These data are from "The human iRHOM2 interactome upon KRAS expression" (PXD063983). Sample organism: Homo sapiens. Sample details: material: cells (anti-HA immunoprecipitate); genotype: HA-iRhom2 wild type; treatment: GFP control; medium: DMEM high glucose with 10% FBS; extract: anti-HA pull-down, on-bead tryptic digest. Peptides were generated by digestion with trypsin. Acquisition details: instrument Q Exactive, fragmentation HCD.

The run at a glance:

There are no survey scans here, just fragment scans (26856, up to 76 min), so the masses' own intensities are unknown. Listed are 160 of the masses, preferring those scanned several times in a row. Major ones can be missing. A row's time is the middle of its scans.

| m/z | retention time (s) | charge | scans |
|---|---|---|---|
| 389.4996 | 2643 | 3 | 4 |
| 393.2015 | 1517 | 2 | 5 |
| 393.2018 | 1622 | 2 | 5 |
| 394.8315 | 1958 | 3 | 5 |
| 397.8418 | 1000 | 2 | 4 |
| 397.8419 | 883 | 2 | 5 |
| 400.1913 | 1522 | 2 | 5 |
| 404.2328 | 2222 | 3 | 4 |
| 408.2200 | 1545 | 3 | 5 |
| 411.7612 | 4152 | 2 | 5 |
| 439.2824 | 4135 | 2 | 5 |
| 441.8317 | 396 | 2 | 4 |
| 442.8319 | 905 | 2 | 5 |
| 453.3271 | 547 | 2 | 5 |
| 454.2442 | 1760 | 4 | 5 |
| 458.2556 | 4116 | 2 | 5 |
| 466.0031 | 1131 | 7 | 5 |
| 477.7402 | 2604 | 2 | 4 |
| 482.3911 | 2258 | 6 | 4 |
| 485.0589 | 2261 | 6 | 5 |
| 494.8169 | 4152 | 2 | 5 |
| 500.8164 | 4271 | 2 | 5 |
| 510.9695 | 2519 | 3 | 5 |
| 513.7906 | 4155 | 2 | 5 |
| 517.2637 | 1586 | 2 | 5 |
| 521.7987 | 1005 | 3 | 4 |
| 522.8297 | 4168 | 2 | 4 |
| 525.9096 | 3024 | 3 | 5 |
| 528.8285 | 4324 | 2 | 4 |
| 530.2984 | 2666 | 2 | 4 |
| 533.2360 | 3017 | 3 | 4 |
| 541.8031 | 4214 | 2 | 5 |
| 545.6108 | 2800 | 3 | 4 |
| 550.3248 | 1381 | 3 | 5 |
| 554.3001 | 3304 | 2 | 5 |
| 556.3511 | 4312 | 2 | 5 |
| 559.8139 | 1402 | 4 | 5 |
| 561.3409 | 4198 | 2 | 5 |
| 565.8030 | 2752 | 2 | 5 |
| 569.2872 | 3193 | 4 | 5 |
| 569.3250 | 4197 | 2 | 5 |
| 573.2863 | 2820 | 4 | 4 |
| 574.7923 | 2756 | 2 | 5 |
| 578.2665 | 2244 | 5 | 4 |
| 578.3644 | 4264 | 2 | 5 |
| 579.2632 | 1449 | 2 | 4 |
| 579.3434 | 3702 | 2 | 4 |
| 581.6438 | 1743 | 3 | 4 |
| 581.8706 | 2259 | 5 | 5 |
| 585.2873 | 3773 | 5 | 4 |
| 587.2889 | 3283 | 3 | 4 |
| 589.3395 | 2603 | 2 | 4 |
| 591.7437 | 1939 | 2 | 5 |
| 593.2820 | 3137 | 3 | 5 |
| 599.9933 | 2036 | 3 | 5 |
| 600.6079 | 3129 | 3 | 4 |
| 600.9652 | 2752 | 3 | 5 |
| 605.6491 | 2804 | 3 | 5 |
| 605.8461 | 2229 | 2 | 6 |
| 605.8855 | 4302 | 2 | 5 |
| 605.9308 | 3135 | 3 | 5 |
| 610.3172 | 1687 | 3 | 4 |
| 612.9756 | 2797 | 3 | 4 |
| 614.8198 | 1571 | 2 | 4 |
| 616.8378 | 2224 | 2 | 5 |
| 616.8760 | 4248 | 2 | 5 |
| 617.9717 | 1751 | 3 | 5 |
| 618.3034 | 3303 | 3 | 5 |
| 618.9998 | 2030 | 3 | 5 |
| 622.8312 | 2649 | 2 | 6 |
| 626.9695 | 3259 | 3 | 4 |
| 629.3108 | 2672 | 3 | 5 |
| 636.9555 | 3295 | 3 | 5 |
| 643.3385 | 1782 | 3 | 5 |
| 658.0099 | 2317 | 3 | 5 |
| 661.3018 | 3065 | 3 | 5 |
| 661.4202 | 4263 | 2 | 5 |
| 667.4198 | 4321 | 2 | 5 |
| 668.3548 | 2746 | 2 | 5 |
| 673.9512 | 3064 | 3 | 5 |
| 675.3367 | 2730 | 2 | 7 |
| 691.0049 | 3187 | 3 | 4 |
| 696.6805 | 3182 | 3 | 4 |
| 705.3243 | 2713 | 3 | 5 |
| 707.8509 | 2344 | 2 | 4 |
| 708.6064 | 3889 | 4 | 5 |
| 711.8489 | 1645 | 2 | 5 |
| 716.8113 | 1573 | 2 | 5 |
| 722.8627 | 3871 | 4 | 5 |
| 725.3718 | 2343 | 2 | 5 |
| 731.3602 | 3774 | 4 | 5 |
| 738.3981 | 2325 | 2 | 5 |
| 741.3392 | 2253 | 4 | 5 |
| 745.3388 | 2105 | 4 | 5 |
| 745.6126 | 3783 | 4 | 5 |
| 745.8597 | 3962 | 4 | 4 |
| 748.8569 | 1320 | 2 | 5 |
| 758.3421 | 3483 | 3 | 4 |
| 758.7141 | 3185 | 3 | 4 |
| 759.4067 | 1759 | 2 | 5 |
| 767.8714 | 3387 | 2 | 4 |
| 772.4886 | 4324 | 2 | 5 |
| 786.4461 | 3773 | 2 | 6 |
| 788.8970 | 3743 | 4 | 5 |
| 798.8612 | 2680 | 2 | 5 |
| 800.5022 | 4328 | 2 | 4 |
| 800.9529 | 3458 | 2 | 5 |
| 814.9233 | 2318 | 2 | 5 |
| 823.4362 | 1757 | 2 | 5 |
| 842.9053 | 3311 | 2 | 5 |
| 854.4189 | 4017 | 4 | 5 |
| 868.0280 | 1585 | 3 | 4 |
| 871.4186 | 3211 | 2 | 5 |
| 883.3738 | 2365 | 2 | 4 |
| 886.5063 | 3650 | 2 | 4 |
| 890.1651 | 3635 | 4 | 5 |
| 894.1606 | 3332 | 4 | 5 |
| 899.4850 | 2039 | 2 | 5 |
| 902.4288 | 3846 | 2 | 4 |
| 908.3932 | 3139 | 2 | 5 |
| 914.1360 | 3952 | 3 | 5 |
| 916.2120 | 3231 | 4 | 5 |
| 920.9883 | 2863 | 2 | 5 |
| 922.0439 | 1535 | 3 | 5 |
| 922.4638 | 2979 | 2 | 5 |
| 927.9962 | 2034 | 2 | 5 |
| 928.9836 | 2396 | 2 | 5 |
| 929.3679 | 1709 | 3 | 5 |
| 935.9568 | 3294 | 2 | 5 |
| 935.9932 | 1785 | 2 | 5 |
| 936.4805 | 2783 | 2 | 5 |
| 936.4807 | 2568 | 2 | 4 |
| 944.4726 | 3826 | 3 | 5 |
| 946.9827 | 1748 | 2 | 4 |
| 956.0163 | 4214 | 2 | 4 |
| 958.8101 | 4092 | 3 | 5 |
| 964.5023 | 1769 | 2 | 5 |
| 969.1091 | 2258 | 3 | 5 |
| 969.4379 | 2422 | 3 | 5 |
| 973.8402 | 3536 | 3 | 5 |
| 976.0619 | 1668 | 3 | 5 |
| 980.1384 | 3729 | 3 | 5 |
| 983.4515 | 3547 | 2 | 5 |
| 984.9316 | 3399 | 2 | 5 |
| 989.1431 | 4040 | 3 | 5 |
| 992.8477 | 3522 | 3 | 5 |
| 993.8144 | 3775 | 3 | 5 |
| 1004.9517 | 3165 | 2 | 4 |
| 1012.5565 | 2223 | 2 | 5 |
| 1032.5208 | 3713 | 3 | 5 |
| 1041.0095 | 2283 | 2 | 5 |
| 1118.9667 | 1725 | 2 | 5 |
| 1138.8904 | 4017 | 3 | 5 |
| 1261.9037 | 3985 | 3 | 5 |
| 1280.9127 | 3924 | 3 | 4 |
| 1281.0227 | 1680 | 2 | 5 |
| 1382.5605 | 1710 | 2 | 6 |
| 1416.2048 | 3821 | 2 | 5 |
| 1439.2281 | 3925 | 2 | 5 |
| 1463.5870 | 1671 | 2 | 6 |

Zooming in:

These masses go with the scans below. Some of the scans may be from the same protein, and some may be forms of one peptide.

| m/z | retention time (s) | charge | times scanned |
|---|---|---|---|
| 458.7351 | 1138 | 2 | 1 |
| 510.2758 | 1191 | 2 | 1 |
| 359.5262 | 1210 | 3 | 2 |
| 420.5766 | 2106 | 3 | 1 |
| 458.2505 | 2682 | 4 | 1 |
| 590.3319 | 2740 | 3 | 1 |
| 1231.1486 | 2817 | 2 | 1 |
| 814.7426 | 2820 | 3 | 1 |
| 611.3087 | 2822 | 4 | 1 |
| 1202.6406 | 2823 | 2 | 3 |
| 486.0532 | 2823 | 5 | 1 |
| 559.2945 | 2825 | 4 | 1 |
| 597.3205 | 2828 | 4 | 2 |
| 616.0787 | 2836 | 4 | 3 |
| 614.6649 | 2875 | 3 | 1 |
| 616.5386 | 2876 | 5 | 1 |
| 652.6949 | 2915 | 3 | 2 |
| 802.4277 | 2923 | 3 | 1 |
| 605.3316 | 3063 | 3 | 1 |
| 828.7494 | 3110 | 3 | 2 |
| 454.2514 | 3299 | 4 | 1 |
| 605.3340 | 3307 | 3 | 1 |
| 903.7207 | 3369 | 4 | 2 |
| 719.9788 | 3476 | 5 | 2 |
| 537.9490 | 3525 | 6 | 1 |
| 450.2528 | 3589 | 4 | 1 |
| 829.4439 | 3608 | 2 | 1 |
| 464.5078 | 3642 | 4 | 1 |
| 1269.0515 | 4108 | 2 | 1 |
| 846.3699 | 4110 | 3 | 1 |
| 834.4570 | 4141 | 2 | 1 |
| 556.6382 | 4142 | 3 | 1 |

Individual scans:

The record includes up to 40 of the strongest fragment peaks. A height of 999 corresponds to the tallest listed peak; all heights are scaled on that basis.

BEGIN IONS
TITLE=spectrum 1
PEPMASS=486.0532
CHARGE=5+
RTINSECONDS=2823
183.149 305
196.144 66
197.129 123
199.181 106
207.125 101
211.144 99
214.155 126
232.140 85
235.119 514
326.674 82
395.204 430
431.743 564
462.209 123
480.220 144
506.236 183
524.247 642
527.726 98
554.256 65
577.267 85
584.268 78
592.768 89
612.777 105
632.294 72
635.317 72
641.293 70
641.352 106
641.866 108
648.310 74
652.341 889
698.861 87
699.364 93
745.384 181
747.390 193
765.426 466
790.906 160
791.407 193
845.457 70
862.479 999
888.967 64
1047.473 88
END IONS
Top hit: GIPHSASPVSPDGVQIPLKEYGR and a sodium ion in place of a proton (+21.982 Da), position not fixed by the fragments
Estimated confidence: 90%
Protein: Inactive rhomboid protein 2 (RHBDF2, Q6PJF5)
Peak assignments: 232.140 [y2+] | 395.204 [y3+] | 524.247 [y4+] | 652.341 [y5+] | 326.674 [y5++] | 765.426 [y6+] | 862.479 [y7+] | 431.743 [y7++] | 698.861 [y12++] | 790.906 [y14++] | 888.967 [y16++] | 584.268 [b12++] | 506.236 [y4-H2O+] | 635.317 [y5-NH3+] | 845.457 [y7-NH3+] | 183.149 [internal-IP-CO] | 197.129 [internal-PV] | 207.125 [internal-PH-CO] | 211.144 [internal-IP] | 235.119 [internal-PH] | 480.220 [internal-PHSAS] | 699.364 [y12++ 13C] | 791.407 [y14++ 13C]

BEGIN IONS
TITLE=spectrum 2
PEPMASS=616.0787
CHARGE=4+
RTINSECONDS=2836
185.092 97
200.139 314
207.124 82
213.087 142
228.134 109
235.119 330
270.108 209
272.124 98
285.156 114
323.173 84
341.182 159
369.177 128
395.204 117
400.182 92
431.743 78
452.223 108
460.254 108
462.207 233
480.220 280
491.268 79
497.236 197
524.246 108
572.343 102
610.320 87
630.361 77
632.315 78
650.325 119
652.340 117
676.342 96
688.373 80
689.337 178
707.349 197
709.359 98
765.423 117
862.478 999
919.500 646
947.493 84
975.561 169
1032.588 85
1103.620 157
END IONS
Compared with scan 1, this peptide measures about 35.06 Da heavier. Recurring here: scan 1's y3+, y4+, y5+, y6+, y7+ and y7++.
Top hit: [+57.0215]-GIPHSASPVSPDGVQIPLKEYGR
Estimated confidence: 60%
Runners-up: GIPH[+57.0215]SASPVSPDGVQIPLKEYGR [5%]
The fragments leave the site open.
Protein: Inactive rhomboid protein 2 (RHBDF2, Q6PJF5), if the peptide is right
Peak assignments for the first candidate: 395.204 [y3+] | 524.246 [y4+] | 652.340 [y5+] | 765.423 [y6+] | 862.478 [y7+] | 431.743 [y7++] | 975.561 [y8+] | 1103.620 [y9+] | 630.361 [y11++] | 491.268 [y13+++] | 228.134 [b2+] | 707.349 [b7+] | 689.337 [b7-H2O+] | 200.139 [a2+] | 185.092 [internal-SP] | 207.124 [internal-PH-CO] | 213.087 [internal-PD] | 235.119 [internal-PH] | 270.108 [internal-PDG] | 272.124 [internal-DGV] | 285.156 [internal-GVQ] | 369.177 [internal-PDGV] | 400.182 [internal-DGVQ] | 480.220 [internal-PHSAS] | 497.236 [internal-PDGVQ] | 610.320 [internal-PDGVQI]

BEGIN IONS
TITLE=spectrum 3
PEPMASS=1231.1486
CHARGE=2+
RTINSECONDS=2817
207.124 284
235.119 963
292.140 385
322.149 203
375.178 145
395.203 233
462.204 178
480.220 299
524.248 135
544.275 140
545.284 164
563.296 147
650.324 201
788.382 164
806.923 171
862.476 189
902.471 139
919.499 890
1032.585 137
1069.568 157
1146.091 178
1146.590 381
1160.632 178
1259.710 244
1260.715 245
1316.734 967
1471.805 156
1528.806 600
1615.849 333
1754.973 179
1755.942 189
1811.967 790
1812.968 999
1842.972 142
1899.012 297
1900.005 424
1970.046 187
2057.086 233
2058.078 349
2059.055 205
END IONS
Top hit: GIPHSASPVSPDGVQIPLK[+57.0215]EYGR
Estimated confidence: 70%
Protein: Inactive rhomboid protein 2 (RHBDF2, Q6PJF5), if the peptide is right
Peak assignments: 395.203 [y3+] | 524.248 [y4+] | 919.499 [y7+] | 1032.585 [y8+] | 1160.632 [y9+] | 1259.710 [y10+] | 1316.734 [y11+] | 1528.806 [y13+] | 1615.849 [y14+] | 1811.967 [y16+] | 1899.012 [y17+] | 1970.046 [y18+] | 2057.086 [y19+] | 1146.091 [y21++] | 563.296 [b6+] | 650.324 [b7+] | 902.471 [y7-NH3+] | 545.284 [b6-H2O+] | 207.124 [internal-PH-CO] | 235.119 [internal-PH] | 322.149 [internal-PHS] | 480.220 [internal-PHSAS] | 1146.590 [y21++ 13C] | 1260.715 [y10+ 13C] | 1812.968 [y16+ 13C] | 1900.005 [y17+ 13C] | 2058.078 [y19+ 13C]

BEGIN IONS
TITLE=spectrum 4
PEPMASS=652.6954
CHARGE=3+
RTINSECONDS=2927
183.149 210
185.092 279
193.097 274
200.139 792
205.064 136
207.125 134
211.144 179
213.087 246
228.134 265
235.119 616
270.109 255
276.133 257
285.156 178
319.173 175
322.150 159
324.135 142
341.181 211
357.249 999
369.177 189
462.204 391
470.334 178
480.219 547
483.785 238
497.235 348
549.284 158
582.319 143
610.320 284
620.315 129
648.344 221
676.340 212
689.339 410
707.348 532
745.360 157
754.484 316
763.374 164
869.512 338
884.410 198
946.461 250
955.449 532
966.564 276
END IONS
Top hit: [+57.0215]-GIPHSASPVSPDGVQIPLK
Estimated confidence: 70%
Protein: Inactive rhomboid protein 2 (RHBDF2, Q6PJF5), if the peptide is right
Peak assignments: 357.249 [y3+] | 470.334 [y4+] | 754.484 [y7+] | 869.512 [y8+] | 966.564 [y9+] | 483.785 [y9++] | 228.134 [b2+] | 549.284 [b5+] | 620.315 [b6+] | 707.348 [b7+] | 689.339 [b7-H2O+] | 200.139 [a2+] | 270.109 [internal-PDG] | 285.156 [internal-GVQ] | 322.150 [internal-PHS] | 369.177 [internal-PDGV] | 480.219 [internal-PHSAS] | 497.235 [internal-PDGVQ] | 610.320 [internal-PDGVQI]

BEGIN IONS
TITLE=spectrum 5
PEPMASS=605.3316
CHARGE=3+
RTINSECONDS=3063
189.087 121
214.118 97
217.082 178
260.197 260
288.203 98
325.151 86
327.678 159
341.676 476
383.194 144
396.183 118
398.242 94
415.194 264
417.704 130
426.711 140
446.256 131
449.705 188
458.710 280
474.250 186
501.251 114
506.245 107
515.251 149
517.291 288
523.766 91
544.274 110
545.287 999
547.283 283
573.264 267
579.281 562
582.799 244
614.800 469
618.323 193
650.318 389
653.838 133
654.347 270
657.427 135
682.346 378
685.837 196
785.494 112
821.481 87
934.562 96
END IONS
Top hit: RMSVAHM[+15.9949]SLQAAAALLK
Estimated confidence: 99%
Protein: Inactive rhomboid protein 2 (RHBDF2, Q6PJF5)
Peak assignments: 260.197 [y2+] | 657.427 [y7+] | 785.494 [y8+] | 474.250 [b4+] | 545.287 [b5+] | 682.346 [b6+] | 341.676 [b6++] | 415.194 [b7++] | 458.710 [b8++] | 515.251 [b9++] | 579.281 [b10++] | 614.800 [b11++] | 650.318 [b12++] | 685.837 [b13++] | 449.705 [b8-H2O++] | 506.245 [b9-H2O++] | 446.256 [a4+] | 517.291 [a5+] | 654.347 [a6+] | 214.118 [internal-AAA]

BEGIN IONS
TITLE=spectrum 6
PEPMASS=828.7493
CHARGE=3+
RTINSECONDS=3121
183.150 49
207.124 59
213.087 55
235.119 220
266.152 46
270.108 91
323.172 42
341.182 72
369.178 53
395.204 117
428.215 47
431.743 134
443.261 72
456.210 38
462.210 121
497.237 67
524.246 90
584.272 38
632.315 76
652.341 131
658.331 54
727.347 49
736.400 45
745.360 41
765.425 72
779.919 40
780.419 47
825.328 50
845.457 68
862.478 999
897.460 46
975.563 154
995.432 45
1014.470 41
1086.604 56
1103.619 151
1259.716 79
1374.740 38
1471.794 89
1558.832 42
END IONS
Against scan 1, the neutral mass is about 58.00 Da heavier. Shared peaks include scan 1's y3+, y4+, y5+, y6+, y7+ and y7++.
Top hit: GIPHSAS[+79.9663]PVSPDGVQIPLKEYGR
Estimated confidence: 65%
Runners-up: GIPHS[+79.9663]ASPVSPDGVQIPLKEYGR [20%]
The fragments leave the site open.
Protein: Inactive rhomboid protein 2 (RHBDF2, Q6PJF5)
Peak assignments for the first candidate: 395.204 [y3+] | 524.246 [y4+] | 652.341 [y5+] | 765.425 [y6+] | 862.478 [y7+] | 431.743 [y7++] | 975.563 [y8+] | 1103.619 [y9+] | 1259.716 [y11+] | 1374.740 [y12+] | 1471.794 [y13+] | 736.400 [y13++] | 1558.832 [y14+] | 779.919 [y14++] | 845.457 [y7-NH3+] | 1086.604 [y9-NH3+] | 632.315 [b7-H3PO4+] | 995.432 [b10-H2O+] | 207.124 [internal-PH-CO] | 213.087 [internal-PD] | 235.119 [internal-PH] | 270.108 [internal-PDG] | 369.178 [internal-PDGV] | 497.237 [internal-PDGVQ] | 780.419 [y14++ 13C]

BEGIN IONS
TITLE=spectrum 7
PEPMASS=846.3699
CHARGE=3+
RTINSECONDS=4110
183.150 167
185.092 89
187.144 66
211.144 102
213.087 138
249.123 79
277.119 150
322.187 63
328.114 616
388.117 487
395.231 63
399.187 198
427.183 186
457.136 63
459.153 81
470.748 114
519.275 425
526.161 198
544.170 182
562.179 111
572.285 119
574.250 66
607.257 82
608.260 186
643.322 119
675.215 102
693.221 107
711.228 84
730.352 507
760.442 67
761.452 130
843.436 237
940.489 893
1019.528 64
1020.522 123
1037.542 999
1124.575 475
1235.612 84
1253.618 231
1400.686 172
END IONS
Top hit: EEM[+15.9949]SSMPDDVFESPPLSASYFR
Estimated confidence: 95%
Protein: Inactive rhomboid protein 2 (RHBDF2, Q6PJF5)
Peak assignments: 322.187 [y2+] | 572.285 [y4+] | 643.322 [y5+] | 730.352 [y6+] | 843.436 [y7+] | 940.489 [y8+] | 470.748 [y8++] | 1037.542 [y9+] | 519.275 [y9++] | 1124.575 [y10+] | 1253.618 [y11+] | 1400.686 [y12+] | 711.228 [b6+] | 1019.528 [y9-H2O+] | 1020.522 [y9-NH3+] | 1235.612 [y11-H2O+] | 388.117 [b3-H2O+] | 562.179 [b5-H2O+] | 693.221 [b6-H2O+] | 183.150 [internal-PL-CO] | 185.092 [internal-SP] | 211.144 [internal-PL] | 213.087 [internal-PD] | 249.123 [internal-FE-CO] | 277.119 [internal-FE] | 328.114 [internal-PDD] | 395.231 [internal-SPPL] | 427.183 [internal-PDDV] | 459.153 [internal-MPDD] | 574.250 [internal-PDDVF]

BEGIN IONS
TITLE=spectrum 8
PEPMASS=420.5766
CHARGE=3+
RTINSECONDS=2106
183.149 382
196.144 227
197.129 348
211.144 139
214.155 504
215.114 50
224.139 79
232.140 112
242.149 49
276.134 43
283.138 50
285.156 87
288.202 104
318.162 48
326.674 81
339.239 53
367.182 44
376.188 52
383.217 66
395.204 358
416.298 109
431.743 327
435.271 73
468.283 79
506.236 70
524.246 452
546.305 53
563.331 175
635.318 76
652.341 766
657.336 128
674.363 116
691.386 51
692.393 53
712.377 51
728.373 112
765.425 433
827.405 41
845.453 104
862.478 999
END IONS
Compared with scan 1, the neutral mass is about 1166.52 Da lighter. Shared peaks include scan 1's y2+, y3+, y4+, y5+, y5++, y6+, y7+ and y7++.
Top hit: GVQIPLKEYGR
Estimated confidence: 99%
Protein: Inactive rhomboid protein 2 (RHBDF2, Q6PJF5)
Peak assignments: 232.140 [y2+] | 395.204 [y3+] | 524.246 [y4+] | 652.341 [y5+] | 326.674 [y5++] | 765.425 [y6+] | 383.217 [y6++] | 862.478 [y7+] | 431.743 [y7++] | 285.156 [b3+] | 215.114 [y2-NH3+] | 506.236 [y4-H2O+] | 635.318 [y5-NH3+] | 318.162 [y5-NH3++] | 845.453 [y7-NH3+] | 183.149 [internal-IP-CO] | 211.144 [internal-IP] | 214.155 [internal-QI-CO] | 242.149 [internal-QI] | 339.239 [internal-PLK] | 468.283 [internal-PLKE]

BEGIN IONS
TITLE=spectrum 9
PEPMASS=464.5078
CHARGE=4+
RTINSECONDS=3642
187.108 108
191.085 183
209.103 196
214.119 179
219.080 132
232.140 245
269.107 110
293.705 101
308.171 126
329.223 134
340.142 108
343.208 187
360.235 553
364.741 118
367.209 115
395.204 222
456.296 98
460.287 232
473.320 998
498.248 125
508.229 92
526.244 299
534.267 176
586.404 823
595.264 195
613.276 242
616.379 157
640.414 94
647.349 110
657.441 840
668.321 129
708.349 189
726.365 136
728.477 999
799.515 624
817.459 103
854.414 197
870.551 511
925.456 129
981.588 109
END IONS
Top hit: MSVAHMSLQAAAALLKGR
Estimated confidence: 99%
Protein: Inactive rhomboid protein 2 (RHBDF2, Q6PJF5)
Peak assignments: 232.140 [y2+] | 360.235 [y3+] | 473.320 [y4+] | 586.404 [y5+] | 293.705 [y5++] | 657.441 [y6+] | 329.223 [y6++] | 728.477 [y7+] | 364.741 [y7++] | 799.515 [y8+] | 870.551 [y9+] | 219.080 [b2+] | 526.244 [b5+] | 343.208 [y3-NH3+] | 456.296 [y4-NH3+] | 640.414 [y6-NH3+] | 981.588 [y10-NH3+] | 508.229 [b5-H2O+] | 191.085 [a2+] | 498.248 [a5+] | 187.108 [internal-SV] | 209.103 [internal-AH] | 214.119 [internal-AAA] | 269.107 [internal-HM] | 308.171 [internal-VAH] | 340.142 [internal-AHM] | 395.204 [internal-SVAH]

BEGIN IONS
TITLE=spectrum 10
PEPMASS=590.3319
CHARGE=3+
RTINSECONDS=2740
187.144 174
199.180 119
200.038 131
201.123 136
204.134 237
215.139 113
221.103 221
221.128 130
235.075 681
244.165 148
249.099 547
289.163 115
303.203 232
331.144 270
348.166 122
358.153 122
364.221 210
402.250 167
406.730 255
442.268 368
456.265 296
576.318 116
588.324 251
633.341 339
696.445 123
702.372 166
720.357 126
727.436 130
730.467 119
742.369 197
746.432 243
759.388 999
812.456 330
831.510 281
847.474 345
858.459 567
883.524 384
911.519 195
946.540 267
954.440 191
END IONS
Top hit: KRHYGLGVVGNWLNR
Estimated confidence: 99%
Protein: Inactive rhomboid protein 2 (RHBDF2, Q6PJF5)
Peak assignments: 289.163 [y2+] | 402.250 [y3+] | 588.324 [y4+] | 702.372 [y5+] | 759.388 [y6+] | 858.459 [y7+] | 812.456 [b7+] | 406.730 [b7++] | 911.519 [b8+] | 456.265 [b8++] | 742.369 [y6-NH3+] | 883.524 [a8+] | 358.153 [internal-HYG]

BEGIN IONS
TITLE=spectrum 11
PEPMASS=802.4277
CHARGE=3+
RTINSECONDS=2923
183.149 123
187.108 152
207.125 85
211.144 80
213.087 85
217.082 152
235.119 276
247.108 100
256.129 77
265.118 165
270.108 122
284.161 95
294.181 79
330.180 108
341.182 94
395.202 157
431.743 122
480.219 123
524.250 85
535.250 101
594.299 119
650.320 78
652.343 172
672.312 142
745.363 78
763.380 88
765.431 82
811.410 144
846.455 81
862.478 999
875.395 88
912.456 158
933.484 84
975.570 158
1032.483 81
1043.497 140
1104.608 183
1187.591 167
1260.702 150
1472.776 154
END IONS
Compared with scan 1, this peptide measures about 20.97 Da lighter. The peaks in common include that scan's y3+, y4+, y5+, y6+, y7+ and y7++.
Top hit: GIPHSASPVSPDGVQ[+0.9840]IPLKEYGR
Estimated confidence: 95%
Protein: Inactive rhomboid protein 2 (RHBDF2, Q6PJF5)
Peak assignments: 395.202 [y3+] | 524.250 [y4+] | 652.343 [y5+] | 765.431 [y6+] | 862.478 [y7+] | 431.743 [y7++] | 975.570 [y8+] | 1104.608 [y9+] | 1260.702 [y11+] | 1472.776 [y13+] | 650.320 [b7+] | 846.455 [b9+] | 933.484 [b10+] | 763.380 [b16-H2O++] | 183.149 [internal-IP-CO] | 187.108 [internal-VS] | 207.125 [internal-PH-CO] | 211.144 [internal-IP] | 213.087 [internal-PD] | 235.119 [internal-PH] | 256.129 [internal-ASP] | 270.108 [internal-PDG] | 284.161 [internal-SPV] | 480.219 [internal-PHSAS]

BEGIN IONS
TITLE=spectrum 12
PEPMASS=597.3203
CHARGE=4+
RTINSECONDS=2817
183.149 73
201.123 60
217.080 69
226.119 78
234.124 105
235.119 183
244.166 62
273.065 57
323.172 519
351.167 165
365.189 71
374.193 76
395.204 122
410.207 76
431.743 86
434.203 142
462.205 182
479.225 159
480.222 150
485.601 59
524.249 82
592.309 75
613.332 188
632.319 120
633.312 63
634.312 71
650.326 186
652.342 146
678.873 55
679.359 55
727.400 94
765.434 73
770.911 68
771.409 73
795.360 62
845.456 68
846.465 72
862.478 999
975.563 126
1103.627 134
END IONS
Against scan 11, this peptide measures about 19.01 Da lighter. The peaks in common include that scan's b7+, y3+, y4+, y5+, y6+, y7+, y7++ and y8+.
Top hit: GIPHSASPVSPD[-18.0106]GVQIPLKEYGR
Estimated confidence: 85%
Protein: Inactive rhomboid protein 2 (RHBDF2, Q6PJF5)
Peak assignments: 395.204 [y3+] | 524.249 [y4+] | 652.342 [y5+] | 765.434 [y6+] | 862.478 [y7+] | 431.743 [y7++] | 975.563 [y8+] | 1103.627 [y9+] | 678.873 [y12++] | 727.400 [y13++] | 770.911 [y14++] | 650.326 [b7+] | 374.193 [b8++] | 845.456 [y7-NH3+] | 632.319 [b7-H2O+] | 365.189 [b8-H2O++] | 235.119 [internal-PH] | 351.167 [internal-PD[-18.0106]GV] | 479.225 [internal-PD[-18.0106]GVQ] | 480.222 [internal-PHSAS] | 592.309 [internal-PD[-18.0106]GVQI] | 771.409 [y14++ 13C] | 846.465 [y7-NH3+ 13C]

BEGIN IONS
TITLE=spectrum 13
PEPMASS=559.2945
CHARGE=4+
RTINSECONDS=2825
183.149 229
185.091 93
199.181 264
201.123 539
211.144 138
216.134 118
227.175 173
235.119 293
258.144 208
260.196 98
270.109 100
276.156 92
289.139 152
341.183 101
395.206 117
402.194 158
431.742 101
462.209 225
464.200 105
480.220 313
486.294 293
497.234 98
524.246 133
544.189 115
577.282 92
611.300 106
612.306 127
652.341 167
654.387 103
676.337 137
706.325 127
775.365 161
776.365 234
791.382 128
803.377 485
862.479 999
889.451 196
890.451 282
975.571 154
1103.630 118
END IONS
Relative to scan 8, the neutral mass is about 974.44 Da heavier. The peaks in common include scan 8's y3+, y4+, y5+, y7+ and y7++.
Top hit: PHSASPVSPDGVQIPLKEYGR
Estimated confidence: 99%
Protein: Inactive rhomboid protein 2 (RHBDF2, Q6PJF5)
Peak assignments: 395.206 [y3+] | 524.246 [y4+] | 652.341 [y5+] | 862.479 [y7+] | 431.742 [y7++] | 975.571 [y8+] | 1103.630 [y9+] | 235.119 [b2+] | 480.220 [b5+] | 289.139 [b6++] | 676.337 [b7+] | 462.209 [b5-H2O+] | 270.109 [internal-PDG] | 497.234 [internal-PDGVQ]

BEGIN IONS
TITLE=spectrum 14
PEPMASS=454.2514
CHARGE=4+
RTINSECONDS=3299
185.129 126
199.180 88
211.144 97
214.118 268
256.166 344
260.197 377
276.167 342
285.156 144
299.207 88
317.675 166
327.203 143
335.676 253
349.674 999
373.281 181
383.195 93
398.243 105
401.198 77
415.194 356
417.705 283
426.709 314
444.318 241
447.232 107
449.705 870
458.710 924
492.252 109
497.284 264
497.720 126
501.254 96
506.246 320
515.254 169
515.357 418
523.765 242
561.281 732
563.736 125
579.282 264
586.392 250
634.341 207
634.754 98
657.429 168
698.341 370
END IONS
The same neutral mass as scan 5, at another charge, but 4 min later. A modification may sit on another residue here, which would move the fragments between the two sites. The peaks in common include that scan's b7++, b8++, b9++, b10++, y2+ and y7+.
Top hit: RM[+15.9949]SVAHMSLQAAAALLK
Estimated confidence: 99%
Protein: Inactive rhomboid protein 2 (RHBDF2, Q6PJF5)
Peak assignments: 260.197 [y2+] | 373.281 [y3+] | 444.318 [y4+] | 515.357 [y5+] | 586.392 [y6+] | 657.429 [y7+] | 561.281 [b5+] | 698.341 [b6+] | 349.674 [b6++] | 415.194 [b7++] | 458.710 [b8++] | 515.254 [b9++] | 579.282 [b10++] | 497.284 [b5-CH4SO+] | 634.341 [b6-CH4SO+] | 449.705 [b8-H2O++] | 506.246 [b9-H2O++] | 185.129 [internal-AL] | 214.118 [internal-AAA] | 256.166 [internal-AAL] | 285.156 [internal-AAAA] | 327.203 [internal-AAAL]

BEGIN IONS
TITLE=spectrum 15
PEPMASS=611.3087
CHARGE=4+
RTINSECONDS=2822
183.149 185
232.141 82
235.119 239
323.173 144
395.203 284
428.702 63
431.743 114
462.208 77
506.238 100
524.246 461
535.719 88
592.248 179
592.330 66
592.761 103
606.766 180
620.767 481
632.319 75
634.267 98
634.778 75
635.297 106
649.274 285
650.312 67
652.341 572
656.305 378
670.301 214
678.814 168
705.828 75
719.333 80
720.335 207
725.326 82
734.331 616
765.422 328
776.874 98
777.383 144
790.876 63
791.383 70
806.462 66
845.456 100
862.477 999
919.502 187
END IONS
Top hit: GIPHSASPVSPDGVQIPLKEYGR with a calcium ion in place of two protons (+37.947 Da) (unlocalised)
Estimated confidence: 40%
Protein: Inactive rhomboid protein 2 (RHBDF2, Q6PJF5), if the peptide is right
Peak assignments: 232.141 [y2+] | 395.203 [y3+] | 524.246 [y4+] | 652.341 [y5+] | 765.422 [y6+] | 862.477 [y7+] | 431.743 [y7++] | 620.767 [b13++] | 670.301 [b14++] | 734.331 [b15++] | 790.876 [b16++] | 506.238 [y4-H2O+] | 845.456 [y7-NH3+] | 632.319 [b7-H2O+] | 725.326 [b15-H2O++] | 235.119 [internal-PH] | 791.383 [b16++ 13C]

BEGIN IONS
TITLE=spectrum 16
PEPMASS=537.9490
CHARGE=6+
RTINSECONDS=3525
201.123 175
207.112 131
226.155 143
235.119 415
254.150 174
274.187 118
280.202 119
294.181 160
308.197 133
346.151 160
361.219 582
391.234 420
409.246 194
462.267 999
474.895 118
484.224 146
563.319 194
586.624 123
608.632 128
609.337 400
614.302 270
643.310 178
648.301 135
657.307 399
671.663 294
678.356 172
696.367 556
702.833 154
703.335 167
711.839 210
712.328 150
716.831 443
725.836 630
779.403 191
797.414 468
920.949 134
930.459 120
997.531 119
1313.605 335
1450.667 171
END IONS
Top hit: HPEEM[+15.9949]DRPHAPHPPLTPGVLSLTSFTSVR with an M+1 precursor
Estimated confidence: 55%
Runners-up: HPEEMDRPHAPHPPLTP[+15.9949]GVLSLTSFTSVR with an M+1 precursor [25%]
The fragments leave the site open.
Protein: Inactive rhomboid protein 2 (RHBDF2, Q6PJF5), if the peptide is right
Peak assignments for the first candidate: 274.187 [y2+] | 361.219 [y3+] | 462.267 [y4+] | 609.337 [y5+] | 696.367 [y6+] | 797.414 [y7+] | 997.531 [y9+] | 235.119 [b2+] | 678.356 [y6-H2O+] | 779.403 [y7-H2O+] | 346.151 [b3-H2O+] | 201.123 [internal-LS] | 254.150 [internal-PGV] | 308.197 [internal-PPL] | 409.246 [internal-PPLT] | 563.319 [internal-PPLTPG]

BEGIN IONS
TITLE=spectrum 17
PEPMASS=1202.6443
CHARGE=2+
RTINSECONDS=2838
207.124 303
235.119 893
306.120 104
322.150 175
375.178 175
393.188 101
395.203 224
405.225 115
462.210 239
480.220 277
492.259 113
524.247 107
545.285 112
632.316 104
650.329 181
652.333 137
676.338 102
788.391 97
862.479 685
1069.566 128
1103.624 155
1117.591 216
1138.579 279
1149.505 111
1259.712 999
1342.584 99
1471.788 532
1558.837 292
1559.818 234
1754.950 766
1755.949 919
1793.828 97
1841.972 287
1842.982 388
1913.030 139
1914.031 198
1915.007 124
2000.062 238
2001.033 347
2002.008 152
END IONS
Compared with scan 11, this peptide measures about 0.99 Da lighter. Shared peaks include scan 11's b7+, y3+, y4+, y5+ and y7+. Moved by the same mass: scan 11's y9+ to 1103.624, y11+ to 1259.712, y13+ to 1471.788.
Top hit: GIPHSASPVSPDGVQIPLKEYGR
Estimated confidence: 99%
Protein: Inactive rhomboid protein 2 (RHBDF2, Q6PJF5)
Peak assignments: 395.203 [y3+] | 524.247 [y4+] | 652.333 [y5+] | 862.479 [y7+] | 1103.624 [y9+] | 1259.712 [y11+] | 1471.788 [y13+] | 1558.837 [y14+] | 1754.950 [y16+] | 1841.972 [y17+] | 1913.030 [y18+] | 2000.062 [y19+] | 1117.591 [y21++] | 405.225 [b4+] | 492.259 [b5+] | 650.329 [b7+] | 545.285 [b6-H2O+] | 632.316 [b7-H2O+] | 207.124 [internal-PH-CO] | 235.119 [internal-PH] | 322.150 [internal-PHS] | 393.188 [internal-PHSA] | 480.220 [internal-PHSAS] | 1755.949 [y16+ 13C] | 1842.982 [y17+ 13C] | 1914.031 [y18+ 13C]

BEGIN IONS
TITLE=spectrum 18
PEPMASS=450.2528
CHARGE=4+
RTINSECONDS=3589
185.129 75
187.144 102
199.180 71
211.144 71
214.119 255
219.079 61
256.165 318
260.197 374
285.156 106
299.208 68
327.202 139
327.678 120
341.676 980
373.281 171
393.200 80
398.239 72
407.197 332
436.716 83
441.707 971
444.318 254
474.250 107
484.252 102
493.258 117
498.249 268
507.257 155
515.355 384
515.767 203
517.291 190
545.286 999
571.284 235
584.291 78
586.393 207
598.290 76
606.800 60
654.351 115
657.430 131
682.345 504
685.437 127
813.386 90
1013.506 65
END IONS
Against scan 5, the neutral mass is about 15.99 Da lighter. The peaks in common include that scan's b4+, b5+, b6+, b6++, y2+ and y7+. Shifted by that mass, divided by the ion's charge: that scan's b7++ to 407.197, b9++ to 507.257, b10++ to 571.284, b11++ to 606.800.
Top hit: RMSVAHMSLQAAAALLK
Estimated confidence: 99%
Protein: Inactive rhomboid protein 2 (RHBDF2, Q6PJF5)
Peak assignments: 260.197 [y2+] | 373.281 [y3+] | 187.144 [y3++] | 444.318 [y4+] | 515.355 [y5+] | 586.393 [y6+] | 657.430 [y7+] | 474.250 [b4+] | 545.286 [b5+] | 682.345 [b6+] | 341.676 [b6++] | 813.386 [b7+] | 407.197 [b7++] | 1013.506 [b9+] | 507.257 [b9++] | 571.284 [b10++] | 606.800 [b11++] | 441.707 [b8-H2O++] | 498.249 [b9-H2O++] | 598.290 [b11-NH3++] | 517.291 [a5+] | 654.351 [a6+] | 185.129 [internal-AL] | 214.119 [internal-AAA] | 219.079 [internal-MS] | 256.165 [internal-AAL] | 285.156 [internal-AAAA] | 327.202 [internal-AAAL]

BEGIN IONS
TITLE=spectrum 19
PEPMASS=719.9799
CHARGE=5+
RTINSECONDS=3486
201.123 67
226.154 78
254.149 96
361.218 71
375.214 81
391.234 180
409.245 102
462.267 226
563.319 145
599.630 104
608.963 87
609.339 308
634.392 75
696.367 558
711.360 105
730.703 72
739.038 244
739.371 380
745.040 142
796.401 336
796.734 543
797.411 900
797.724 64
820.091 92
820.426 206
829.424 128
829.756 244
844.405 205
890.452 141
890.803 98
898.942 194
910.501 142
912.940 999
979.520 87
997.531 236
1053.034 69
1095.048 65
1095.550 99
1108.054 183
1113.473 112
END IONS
Top hit: AFRHPEEM[+15.9949]DRPHAPHPPLTPGVLSLTSFTSVR
Estimated confidence: 85%
Protein: Inactive rhomboid protein 2 (RHBDF2, Q6PJF5)
Peak assignments: 361.218 [y3+] | 462.267 [y4+] | 609.339 [y5+] | 696.367 [y6+] | 797.411 [y7+] | 910.501 [y8+] | 997.531 [y9+] | 375.214 [b3+] | 844.405 [b14++] | 711.360 [b18+++] | 745.040 [b19+++] | 796.401 [b21+++] | 829.424 [b22+++] | 979.520 [y9-H2O+] | 1108.054 [b19-H2O++] | 201.123 [internal-LS] | 254.149 [internal-PGV] | 409.245 [internal-PPLT] | 563.319 [internal-PPLTPG] | 796.734 [b21+++ 13C] | 829.756 [b22+++ 13C]

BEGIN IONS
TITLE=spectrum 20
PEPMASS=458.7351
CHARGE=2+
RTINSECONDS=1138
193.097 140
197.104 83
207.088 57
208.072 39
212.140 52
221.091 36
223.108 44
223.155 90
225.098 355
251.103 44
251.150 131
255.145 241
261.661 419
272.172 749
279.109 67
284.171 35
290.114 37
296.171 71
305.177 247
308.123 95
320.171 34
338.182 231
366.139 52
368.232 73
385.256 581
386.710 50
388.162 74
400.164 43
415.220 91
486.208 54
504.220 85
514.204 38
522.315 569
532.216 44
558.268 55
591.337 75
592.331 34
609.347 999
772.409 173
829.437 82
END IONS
Top hit: SGYSHLPR
Estimated confidence: 99%
Protein: Inactive rhomboid protein 2 (RHBDF2, Q6PJF5)
Peak assignments: 272.172 [y2+] | 385.256 [y3+] | 522.315 [y4+] | 261.661 [y4++] | 609.347 [y5+] | 305.177 [y5++] | 772.409 [y6+] | 386.710 [y6++] | 829.437 [y7+] | 415.220 [y7++] | 308.123 [b3+] | 532.216 [b5+] | 255.145 [y2-NH3+] | 368.232 [y3-NH3+] | 591.337 [y5-H2O+] | 296.171 [y5-H2O++] | 290.114 [b3-H2O+] | 514.204 [b5-H2O+] | 504.220 [a5+] | 193.097 [internal-GY-CO] | 197.104 [internal-SH-CO] | 207.088 [internal-SH-H2O] | 221.091 [internal-GY] | 223.108 [internal-YS-CO] | 223.155 [internal-HL-CO] | 225.098 [internal-SH] | 251.103 [internal-YS] | 251.150 [internal-HL] | 320.171 [internal-SHL-H2O] | 338.182 [internal-SHL] | 388.162 [internal-YSH]

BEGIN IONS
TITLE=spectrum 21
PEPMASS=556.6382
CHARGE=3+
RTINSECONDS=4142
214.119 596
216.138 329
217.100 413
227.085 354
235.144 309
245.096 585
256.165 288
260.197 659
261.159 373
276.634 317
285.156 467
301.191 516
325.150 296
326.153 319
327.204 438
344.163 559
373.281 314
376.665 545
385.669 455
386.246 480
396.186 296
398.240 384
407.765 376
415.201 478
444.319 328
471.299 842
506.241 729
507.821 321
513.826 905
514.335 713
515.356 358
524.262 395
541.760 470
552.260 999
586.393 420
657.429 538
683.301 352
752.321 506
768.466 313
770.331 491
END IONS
Relative to scan 18, the neutral mass is about 130.09 Da lighter. Recurring here: that scan's y2+, y3+, y4+, y5+, y6+ and y7+. Shifted by that mass, divided by the ion's charge: that scan's b4+ to 344.163 (b3+ here), b5+ to 415.201 (b4+ here), b6+ to 552.260 (b5+ here), b6++ to 276.634 (b5++ here), b7+ to 683.301 (b6+ here).
Top hit: [+26.0157]-MSVAHMSLQAAAALLK
Estimated confidence: 85%
Protein: Inactive rhomboid protein 2 (RHBDF2, Q6PJF5)
Peak assignments: 260.197 [y2+] | 373.281 [y3+] | 444.319 [y4+] | 515.356 [y5+] | 586.393 [y6+] | 657.429 [y7+] | 245.096 [b2+] | 344.163 [b3+] | 415.201 [b4+] | 552.260 [b5+] | 276.634 [b5++] | 683.301 [b6+] | 770.331 [b7+] | 385.669 [b7++] | 506.241 [b9++] | 541.760 [b10++] | 768.466 [y8-NH3+] | 227.085 [b2-H2O+] | 326.153 [b3-H2O+] | 752.321 [b7-H2O+] | 376.665 [b7-H2O++] | 217.100 [a2+] | 524.262 [a5+] | 214.119 [internal-AAA] | 256.165 [internal-AAL] | 285.156 [internal-AAAA] | 327.204 [internal-AAAL]

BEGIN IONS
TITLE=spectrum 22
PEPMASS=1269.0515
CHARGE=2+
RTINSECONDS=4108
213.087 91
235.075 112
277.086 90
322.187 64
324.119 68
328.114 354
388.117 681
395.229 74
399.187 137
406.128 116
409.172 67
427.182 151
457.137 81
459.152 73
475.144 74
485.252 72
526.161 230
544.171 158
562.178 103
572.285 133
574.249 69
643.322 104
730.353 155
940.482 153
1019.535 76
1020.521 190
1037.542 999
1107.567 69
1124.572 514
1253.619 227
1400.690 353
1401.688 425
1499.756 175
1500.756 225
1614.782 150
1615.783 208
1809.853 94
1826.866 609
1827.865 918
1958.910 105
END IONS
The same neutral mass as scan 7, at another charge and at about the same time. The peaks in common include scan 7's y4+, y5+, y6+, y8+, y9+, y10+, y11+ and y12+.
Top hit: EEM[+15.9949]SSMPDDVFESPPLSASYFR
Estimated confidence: 99%
Protein: Inactive rhomboid protein 2 (RHBDF2, Q6PJF5)
Peak assignments: 322.187 [y2+] | 485.252 [y3+] | 572.285 [y4+] | 643.322 [y5+] | 730.353 [y6+] | 940.482 [y8+] | 1037.542 [y9+] | 1124.572 [y10+] | 1253.619 [y11+] | 1400.690 [y12+] | 1499.756 [y13+] | 1614.782 [y14+] | 1826.866 [y16+] | 406.128 [b3+] | 1019.535 [y9-H2O+] | 1020.521 [y9-NH3+] | 1809.853 [y16-NH3+] | 388.117 [b3-H2O+] | 475.144 [b4-H2O+] | 562.178 [b5-H2O+] | 213.087 [internal-PD] | 235.075 [internal-M[+15.9949]S] | 277.086 [internal-EM[+15.9949]] | 328.114 [internal-PDD] | 395.229 [internal-SPPL] | 409.172 [internal-SASY] | 427.182 [internal-PDDV] | 459.152 [internal-MPDD] | 574.249 [internal-PDDVF] | 1401.688 [y12+ 13C] | 1500.756 [y13+ 13C] | 1615.783 [y14+ 13C] | 1827.865 [y16+ 13C]

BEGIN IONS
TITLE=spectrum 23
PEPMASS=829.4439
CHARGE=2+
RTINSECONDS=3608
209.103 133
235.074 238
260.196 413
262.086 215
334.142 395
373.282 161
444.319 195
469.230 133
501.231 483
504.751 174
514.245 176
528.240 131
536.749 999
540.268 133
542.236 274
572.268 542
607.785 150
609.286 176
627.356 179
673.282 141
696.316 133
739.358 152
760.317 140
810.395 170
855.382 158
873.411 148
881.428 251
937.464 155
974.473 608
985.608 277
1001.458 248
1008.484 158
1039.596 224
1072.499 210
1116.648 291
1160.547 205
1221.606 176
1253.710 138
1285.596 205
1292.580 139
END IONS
Against scan 5, the neutral mass is about 156.10 Da lighter. Shared peaks include scan 5's y2+. Moved by the same mass, divided by the ion's charge: that scan's b10++ to 501.231 (b9++ here), b11++ to 536.749 (b10++ here), b12++ to 572.268 (b11++ here), b13++ to 607.785 (b12++ here).
Top hit: M[+15.9949]SVAHMSLQAAAALLK
Estimated confidence: 99%
Protein: Inactive rhomboid protein 2 (RHBDF2, Q6PJF5)
Peak assignments: 260.196 [y2+] | 373.282 [y3+] | 444.319 [y4+] | 985.608 [y10+] | 1116.648 [y11+] | 1253.710 [y12+] | 627.356 [y12++] | 235.074 [b2+] | 334.142 [b3+] | 542.236 [b5+] | 673.282 [b6+] | 760.317 [b7+] | 873.411 [b8+] | 1001.458 [b9+] | 501.231 [b9++] | 1072.499 [b10+] | 536.749 [b10++] | 572.268 [b11++] | 607.785 [b12++] | 1285.596 [b13+] | 609.286 [b6-CH4SO+] | 696.316 [b7-CH4SO+] | 855.382 [b8-H2O+] | 937.464 [b9-CH4SO+] | 528.240 [b10-NH3++] | 1221.606 [b13-CH4SO+] | 514.245 [a5+] | 209.103 [internal-AH]

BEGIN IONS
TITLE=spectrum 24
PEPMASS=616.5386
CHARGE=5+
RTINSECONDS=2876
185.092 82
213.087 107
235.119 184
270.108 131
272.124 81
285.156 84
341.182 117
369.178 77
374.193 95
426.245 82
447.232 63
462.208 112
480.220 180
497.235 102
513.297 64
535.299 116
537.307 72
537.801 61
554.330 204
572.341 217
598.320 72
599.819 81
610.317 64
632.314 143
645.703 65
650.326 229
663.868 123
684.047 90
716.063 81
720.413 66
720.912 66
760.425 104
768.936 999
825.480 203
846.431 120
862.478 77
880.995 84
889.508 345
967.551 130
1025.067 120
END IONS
Compared with scan 12, the neutral mass is about 692.40 Da heavier. Recurring here: that scan's b7+ and b8++. Moved by the same mass, divided by the ion's charge: scan 12's y12++ to 1025.067 (y19++ here).
Top hit: GIPHSASPVSPDGVQIPLKEYGRAPVPGPR
Estimated confidence: 90%
Protein: Inactive rhomboid protein 2 (RHBDF2, Q6PJF5)
Peak assignments: 426.245 [y4+] | 535.299 [y10++] | 599.819 [y11++] | 663.868 [y12++] | 720.413 [y13++] | 768.936 [y14++] | 825.480 [y15++] | 889.508 [y16++] | 967.551 [y18++] | 1025.067 [y19++] | 716.063 [y20+++] | 650.326 [b7+] | 374.193 [b8++] | 760.425 [y14-NH3++] | 880.995 [y16-NH3++] | 632.314 [b7-H2O+] | 185.092 [internal-SP] | 213.087 [internal-PD] | 235.119 [internal-PH] | 270.108 [internal-PDG] | 272.124 [internal-DGV] | 285.156 [internal-GVQ] | 369.178 [internal-PDGV] | 480.220 [internal-PHSAS] | 497.235 [internal-PDGVQ] | 610.317 [internal-PDGVQI] | 720.912 [y13++ 13C]

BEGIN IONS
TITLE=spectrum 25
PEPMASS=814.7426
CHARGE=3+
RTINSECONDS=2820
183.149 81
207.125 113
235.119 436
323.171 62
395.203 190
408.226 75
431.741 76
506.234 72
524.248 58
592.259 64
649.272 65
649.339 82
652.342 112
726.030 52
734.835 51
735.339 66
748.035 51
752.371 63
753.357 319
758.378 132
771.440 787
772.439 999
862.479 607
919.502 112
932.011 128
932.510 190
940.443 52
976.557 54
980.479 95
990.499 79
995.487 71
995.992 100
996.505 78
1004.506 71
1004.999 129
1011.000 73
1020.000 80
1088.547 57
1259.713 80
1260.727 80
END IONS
Top hit: GIPHSASPVSPDGVQIPLKEYGR with a calcium ion in place of two protons (+37.947 Da) (unlocalised)
Estimated confidence: 40%
Protein: Inactive rhomboid protein 2 (RHBDF2, Q6PJF5), if the peptide is right
Peak assignments: 395.203 [y3+] | 524.248 [y4+] | 652.342 [y5+] | 862.479 [y7+] | 431.741 [y7++] | 1259.713 [y11+] | 592.259 [b12++] | 506.234 [y4-H2O+] | 1260.727 [y11+ 13C]

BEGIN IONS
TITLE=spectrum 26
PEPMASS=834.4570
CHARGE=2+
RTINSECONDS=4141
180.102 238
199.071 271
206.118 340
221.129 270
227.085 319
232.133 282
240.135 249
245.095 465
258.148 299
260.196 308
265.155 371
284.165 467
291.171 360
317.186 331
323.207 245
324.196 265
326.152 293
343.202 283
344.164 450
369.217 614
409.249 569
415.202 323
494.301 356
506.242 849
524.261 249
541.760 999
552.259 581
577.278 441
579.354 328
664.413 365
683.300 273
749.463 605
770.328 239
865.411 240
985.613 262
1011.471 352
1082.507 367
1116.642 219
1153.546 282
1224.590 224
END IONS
The same neutral mass as scan 21, at another charge and at about the same time. Shared peaks include that scan's b3+, b4+, b5+, b6+, b7+, b9++, b10++ and y2+.
Top hit: [+26.0157]-MSVAHMSLQAAAALLK
Estimated confidence: 75%
Protein: Inactive rhomboid protein 2 (RHBDF2, Q6PJF5), if the peptide is right
Peak assignments: 260.196 [y2+] | 985.613 [y10+] | 1116.642 [y11+] | 245.095 [b2+] | 344.164 [b3+] | 415.202 [b4+] | 552.259 [b5+] | 683.300 [b6+] | 770.328 [b7+] | 1011.471 [b9+] | 506.242 [b9++] | 1082.507 [b10+] | 541.760 [b10++] | 1153.546 [b11+] | 577.278 [b11++] | 1224.590 [b12+] | 227.085 [b2-H2O+] | 326.152 [b3-H2O+] | 865.411 [b8-H2O+] | 524.261 [a5+]

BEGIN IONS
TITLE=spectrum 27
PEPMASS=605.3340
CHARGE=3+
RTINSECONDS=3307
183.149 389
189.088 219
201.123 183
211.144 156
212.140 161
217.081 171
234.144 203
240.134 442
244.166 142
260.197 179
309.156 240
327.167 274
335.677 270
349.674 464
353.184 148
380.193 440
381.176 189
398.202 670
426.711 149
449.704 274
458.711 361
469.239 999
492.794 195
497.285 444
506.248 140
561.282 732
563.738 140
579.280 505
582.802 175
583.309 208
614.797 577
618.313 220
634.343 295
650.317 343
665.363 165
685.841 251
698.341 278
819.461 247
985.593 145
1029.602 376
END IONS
Same neutral mass as scan 14, at another charge and at about the same time. The peaks in common include scan 14's b5+, b6+, b6++, b8++, b10++ and y2+.
Top hit: RM[+15.9949]SVAHMSLQAAAALLK
Estimated confidence: 99%
Protein: Inactive rhomboid protein 2 (RHBDF2, Q6PJF5)
Peak assignments: 260.197 [y2+] | 561.282 [b5+] | 698.341 [b6+] | 349.674 [b6++] | 458.711 [b8++] | 579.280 [b10++] | 614.797 [b11++] | 650.317 [b12++] | 685.841 [b13++] | 497.285 [b5-CH4SO+] | 634.343 [b6-CH4SO+] | 449.704 [b8-H2O++] | 506.248 [b9-H2O++]

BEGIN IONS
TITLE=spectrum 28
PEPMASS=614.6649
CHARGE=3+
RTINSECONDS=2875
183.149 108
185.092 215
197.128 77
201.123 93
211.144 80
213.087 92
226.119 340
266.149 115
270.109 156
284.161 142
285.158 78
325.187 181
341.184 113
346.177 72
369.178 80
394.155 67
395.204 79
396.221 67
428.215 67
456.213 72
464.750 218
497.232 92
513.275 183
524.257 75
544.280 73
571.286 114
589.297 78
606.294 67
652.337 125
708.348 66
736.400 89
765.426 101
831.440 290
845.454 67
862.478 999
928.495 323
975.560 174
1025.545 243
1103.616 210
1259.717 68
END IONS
Compared with scan 13, this peptide measures about 392.18 Da lighter. Shared peaks include scan 13's y3+, y5+, y7+, y8+ and y9+. Shifted by that mass: scan 13's b7+ to 284.161 (b3+ here).
Top hit: SPVSPDGVQIPLKEYGR
Estimated confidence: 99%
Protein: Inactive rhomboid protein 2 (RHBDF2, Q6PJF5)
Peak assignments: 395.204 [y3+] | 652.337 [y5+] | 765.426 [y6+] | 862.478 [y7+] | 975.560 [y8+] | 1103.616 [y9+] | 1259.717 [y11+] | 736.400 [y13++] | 185.092 [b2+] | 284.161 [b3+] | 845.454 [y7-NH3+] | 266.149 [b3-H2O+] | 183.149 [internal-IP-CO] | 197.128 [internal-PV] | 211.144 [internal-IP] | 213.087 [internal-PD] | 270.109 [internal-PDG] | 285.158 [internal-GVQ] | 369.178 [internal-PDGV] | 497.232 [internal-PDGVQ]

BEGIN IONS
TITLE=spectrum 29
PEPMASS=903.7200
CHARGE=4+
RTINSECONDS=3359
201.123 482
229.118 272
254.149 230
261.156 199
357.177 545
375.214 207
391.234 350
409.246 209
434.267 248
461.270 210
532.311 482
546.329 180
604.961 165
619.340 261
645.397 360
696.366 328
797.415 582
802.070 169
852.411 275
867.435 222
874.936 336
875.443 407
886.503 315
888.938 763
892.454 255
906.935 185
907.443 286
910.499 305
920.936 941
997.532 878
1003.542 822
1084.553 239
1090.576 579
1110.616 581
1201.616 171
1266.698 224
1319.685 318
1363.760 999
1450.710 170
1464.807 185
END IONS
Top hit: AFRHPEEM[+31.9898]DRPHAPHPPLTPGVLSLTSFTSVR
Estimated confidence: 35%
Protein: Inactive rhomboid protein 2 (RHBDF2, Q6PJF5), if the peptide is right
Peak assignments: 696.366 [y6+] | 797.415 [y7+] | 910.499 [y8+] | 997.532 [y9+] | 1110.616 [y10+] | 1266.698 [y12+] | 1363.760 [y13+] | 1464.807 [y14+] | 886.503 [y17++] | 375.214 [b3+] | 201.123 [internal-LS] | 254.149 [internal-PGV] | 409.246 [internal-PPLT]

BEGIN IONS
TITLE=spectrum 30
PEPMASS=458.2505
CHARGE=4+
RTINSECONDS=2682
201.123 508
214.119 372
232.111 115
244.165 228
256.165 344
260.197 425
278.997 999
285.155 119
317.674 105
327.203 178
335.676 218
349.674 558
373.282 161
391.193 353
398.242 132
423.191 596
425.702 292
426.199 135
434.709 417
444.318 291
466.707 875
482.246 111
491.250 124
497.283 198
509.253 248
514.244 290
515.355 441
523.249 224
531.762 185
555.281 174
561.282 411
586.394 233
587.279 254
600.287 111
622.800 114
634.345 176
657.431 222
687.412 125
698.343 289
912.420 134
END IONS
Relative to scan 27, this peptide measures about 15.99 Da heavier. The peaks in common include that scan's b5+, b6+, b6++ and y2+. Shifted by that mass, divided by the ion's charge: that scan's b8++ to 466.707, b10++ to 587.279, b11++ to 622.800.
Top hit: RM[+15.9949]SVAHM[+15.9949]SLQAAAALLK
Estimated confidence: 99%
Protein: Inactive rhomboid protein 2 (RHBDF2, Q6PJF5)
Peak assignments: 260.197 [y2+] | 373.282 [y3+] | 444.318 [y4+] | 515.355 [y5+] | 586.394 [y6+] | 657.431 [y7+] | 561.282 [b5+] | 698.343 [b6+] | 349.674 [b6++] | 423.191 [b7++] | 466.707 [b8++] | 523.249 [b9++] | 587.279 [b10++] | 622.800 [b11++] | 497.283 [b5-CH4SO+] | 634.345 [b6-CH4SO+] | 514.244 [b9-H2O++] | 201.123 [internal-SL] | 214.119 [internal-AAA] | 256.165 [internal-AAL] | 285.155 [internal-AAAA] | 327.203 [internal-AAAL]

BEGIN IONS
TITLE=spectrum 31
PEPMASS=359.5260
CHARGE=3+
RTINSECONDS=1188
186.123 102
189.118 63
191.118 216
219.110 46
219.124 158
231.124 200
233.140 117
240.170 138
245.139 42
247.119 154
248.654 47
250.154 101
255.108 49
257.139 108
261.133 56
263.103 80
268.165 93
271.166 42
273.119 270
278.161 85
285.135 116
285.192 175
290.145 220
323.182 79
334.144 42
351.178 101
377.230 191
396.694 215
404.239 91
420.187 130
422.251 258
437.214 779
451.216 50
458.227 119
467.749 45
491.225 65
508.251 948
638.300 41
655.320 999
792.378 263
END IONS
Top hit: [+57.0215]-VKHFAFDR
Estimated confidence: 60%
Runners-up: VK[+57.0215]HFAFDR [10%]
The fragments leave the site open.
Protein: Inactive rhomboid protein 2 (RHBDF2, Q6PJF5), if the peptide is right
Peak assignments for the first candidate: 290.145 [y2+] | 437.214 [y3+] | 219.110 [y3++] | 508.251 [y4+] | 655.320 [y5+] | 792.378 [y6+] | 396.694 [y6++] | 285.192 [b2+] | 422.251 [b3+] | 273.119 [y2-NH3+] | 420.187 [y3-NH3+] | 491.225 [y4-NH3+] | 268.165 [b2-NH3+] | 404.239 [b3-H2O+] | 257.139 [internal-HF-CO] | 263.103 [internal-FD] | 285.135 [internal-HF]

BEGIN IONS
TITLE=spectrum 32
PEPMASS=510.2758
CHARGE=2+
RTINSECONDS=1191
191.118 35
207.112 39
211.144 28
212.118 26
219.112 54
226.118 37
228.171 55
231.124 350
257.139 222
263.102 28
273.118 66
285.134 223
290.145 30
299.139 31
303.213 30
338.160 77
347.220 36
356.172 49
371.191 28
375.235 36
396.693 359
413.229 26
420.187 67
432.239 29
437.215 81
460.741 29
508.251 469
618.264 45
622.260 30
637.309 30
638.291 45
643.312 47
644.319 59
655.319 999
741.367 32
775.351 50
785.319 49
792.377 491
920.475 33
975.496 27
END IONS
Top hit: VKHFAFDR
Estimated confidence: 99%
Protein: Inactive rhomboid protein 2 (RHBDF2, Q6PJF5)
Peak assignments: 290.145 [y2+] | 437.215 [y3+] | 508.251 [y4+] | 655.319 [y5+] | 792.377 [y6+] | 396.693 [y6++] | 920.475 [y7+] | 460.741 [y7++] | 228.171 [b2+] | 273.118 [y2-NH3+] | 420.187 [y3-NH3+] | 637.309 [y5-H2O+] | 638.291 [y5-NH3+] | 775.351 [y6-NH3+] | 211.144 [b2-NH3+] | 347.220 [b3-H2O+] | 191.118 [internal-FA-CO] | 219.112 [internal-FA] | 257.139 [internal-HF-CO] | 263.102 [internal-FD] | 285.134 [internal-HF] | 356.172 [internal-HFA] | 413.229 [internal-KHF]

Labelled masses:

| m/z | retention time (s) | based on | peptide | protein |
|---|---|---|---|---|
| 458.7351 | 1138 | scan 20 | SGYSHLPR | RHBDF2 |
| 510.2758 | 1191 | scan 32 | VKHFAFDR | RHBDF2 |
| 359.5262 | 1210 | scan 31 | [+57.0215]-VKHFAFDR (uncertain) | RHBDF2, if the peptide is right |
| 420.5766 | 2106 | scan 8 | GVQIPLKEYGR | RHBDF2 |
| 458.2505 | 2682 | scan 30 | RM[+15.9949]SVAHM[+15.9949]SLQAAAALLK | RHBDF2 |
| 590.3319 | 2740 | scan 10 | KRHYGLGVVGNWLNR | RHBDF2 |
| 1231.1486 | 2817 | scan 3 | GIPHSASPVSPDGVQIPLK[+57.0215]EYGR (uncertain) | RHBDF2, if the peptide is right |
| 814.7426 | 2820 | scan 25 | GIPHSASPVSPDGVQIPLKEYGR, carrying a calcium ion in place of two protons (+37.947 Da) at an undetermined site (only a guess) | RHBDF2, if the peptide is right |
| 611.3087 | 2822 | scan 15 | GIPHSASPVSPDGVQIPLKEYGR with a calcium ion in place of two protons (+37.947 Da) (unlocalised) (only a guess) | RHBDF2, if the peptide is right |
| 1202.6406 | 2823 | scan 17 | GIPHSASPVSPDGVQIPLKEYGR | RHBDF2 |
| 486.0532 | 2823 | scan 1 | GIPHSASPVSPDGVQIPLKEYGR, carrying a sodium ion in place of a proton (+21.982 Da) at an undetermined site | RHBDF2 |
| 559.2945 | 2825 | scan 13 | PHSASPVSPDGVQIPLKEYGR | RHBDF2 |
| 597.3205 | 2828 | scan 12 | GIPHSASPVSPD[-18.0106]GVQIPLKEYGR | RHBDF2 |
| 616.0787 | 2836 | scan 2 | [+57.0215]-GIPHSASPVSPDGVQIPLKEYGR (uncertain) | RHBDF2, if the peptide is right |
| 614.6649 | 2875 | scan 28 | SPVSPDGVQIPLKEYGR | RHBDF2 |
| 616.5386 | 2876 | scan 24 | GIPHSASPVSPDGVQIPLKEYGRAPVPGPR | RHBDF2 |
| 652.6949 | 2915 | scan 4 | [+57.0215]-GIPHSASPVSPDGVQIPLK (uncertain) | RHBDF2, if the peptide is right |
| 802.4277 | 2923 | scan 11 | GIPHSASPVSPDGVQ[+0.9840]IPLKEYGR | RHBDF2 |
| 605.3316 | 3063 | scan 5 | RMSVAHM[+15.9949]SLQAAAALLK | RHBDF2 |
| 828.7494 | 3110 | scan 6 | GIPHSAS[+79.9663]PVSPDGVQIPLKEYGR (site uncertain) | RHBDF2 |
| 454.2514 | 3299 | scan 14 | RM[+15.9949]SVAHMSLQAAAALLK | RHBDF2 |
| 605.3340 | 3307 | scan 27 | RM[+15.9949]SVAHMSLQAAAALLK | RHBDF2 |
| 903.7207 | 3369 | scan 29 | AFRHPEEM[+31.9898]DRPHAPHPPLTPGVLSLTSFTSVR (only a guess) | RHBDF2, if the peptide is right |
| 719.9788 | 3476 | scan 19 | AFRHPEEM[+15.9949]DRPHAPHPPLTPGVLSLTSFTSVR | RHBDF2 |
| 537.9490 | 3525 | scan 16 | HPEEM[+15.9949]DRPHAPHPPLTPGVLSLTSFTSVR with an M+1 precursor (uncertain) | RHBDF2, if the peptide is right |
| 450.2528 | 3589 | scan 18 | RMSVAHMSLQAAAALLK | RHBDF2 |
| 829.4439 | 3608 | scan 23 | M[+15.9949]SVAHMSLQAAAALLK | RHBDF2 |
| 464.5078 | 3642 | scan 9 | MSVAHMSLQAAAALLKGR | RHBDF2 |
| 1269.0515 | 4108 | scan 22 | EEM[+15.9949]SSMPDDVFESPPLSASYFR | RHBDF2 |
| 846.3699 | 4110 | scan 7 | EEM[+15.9949]SSMPDDVFESPPLSASYFR | RHBDF2 |
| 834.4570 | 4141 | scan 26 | [+26.0157]-MSVAHMSLQAAAALLK (uncertain) | RHBDF2, if the peptide is right |
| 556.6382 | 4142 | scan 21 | [+26.0157]-MSVAHMSLQAAAALLK | RHBDF2 |

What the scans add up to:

- Scans 1, 5, 6, 7, 8, 9, 10, 11, 12, 13, 14, 17, 18, 19, 20, 21, 22, 23, 24, 27, 28, 30 and 32: 13 peptides of Inactive rhomboid protein 2 (RHBDF2, Q6PJF5). These scans cover residues 195-234, 237-255, 297-348, 357-364 and 366-380 of its 856 residues. Scans 2, 3, 4, 15, 16, 25, 26, 29 and 31 may belong here too.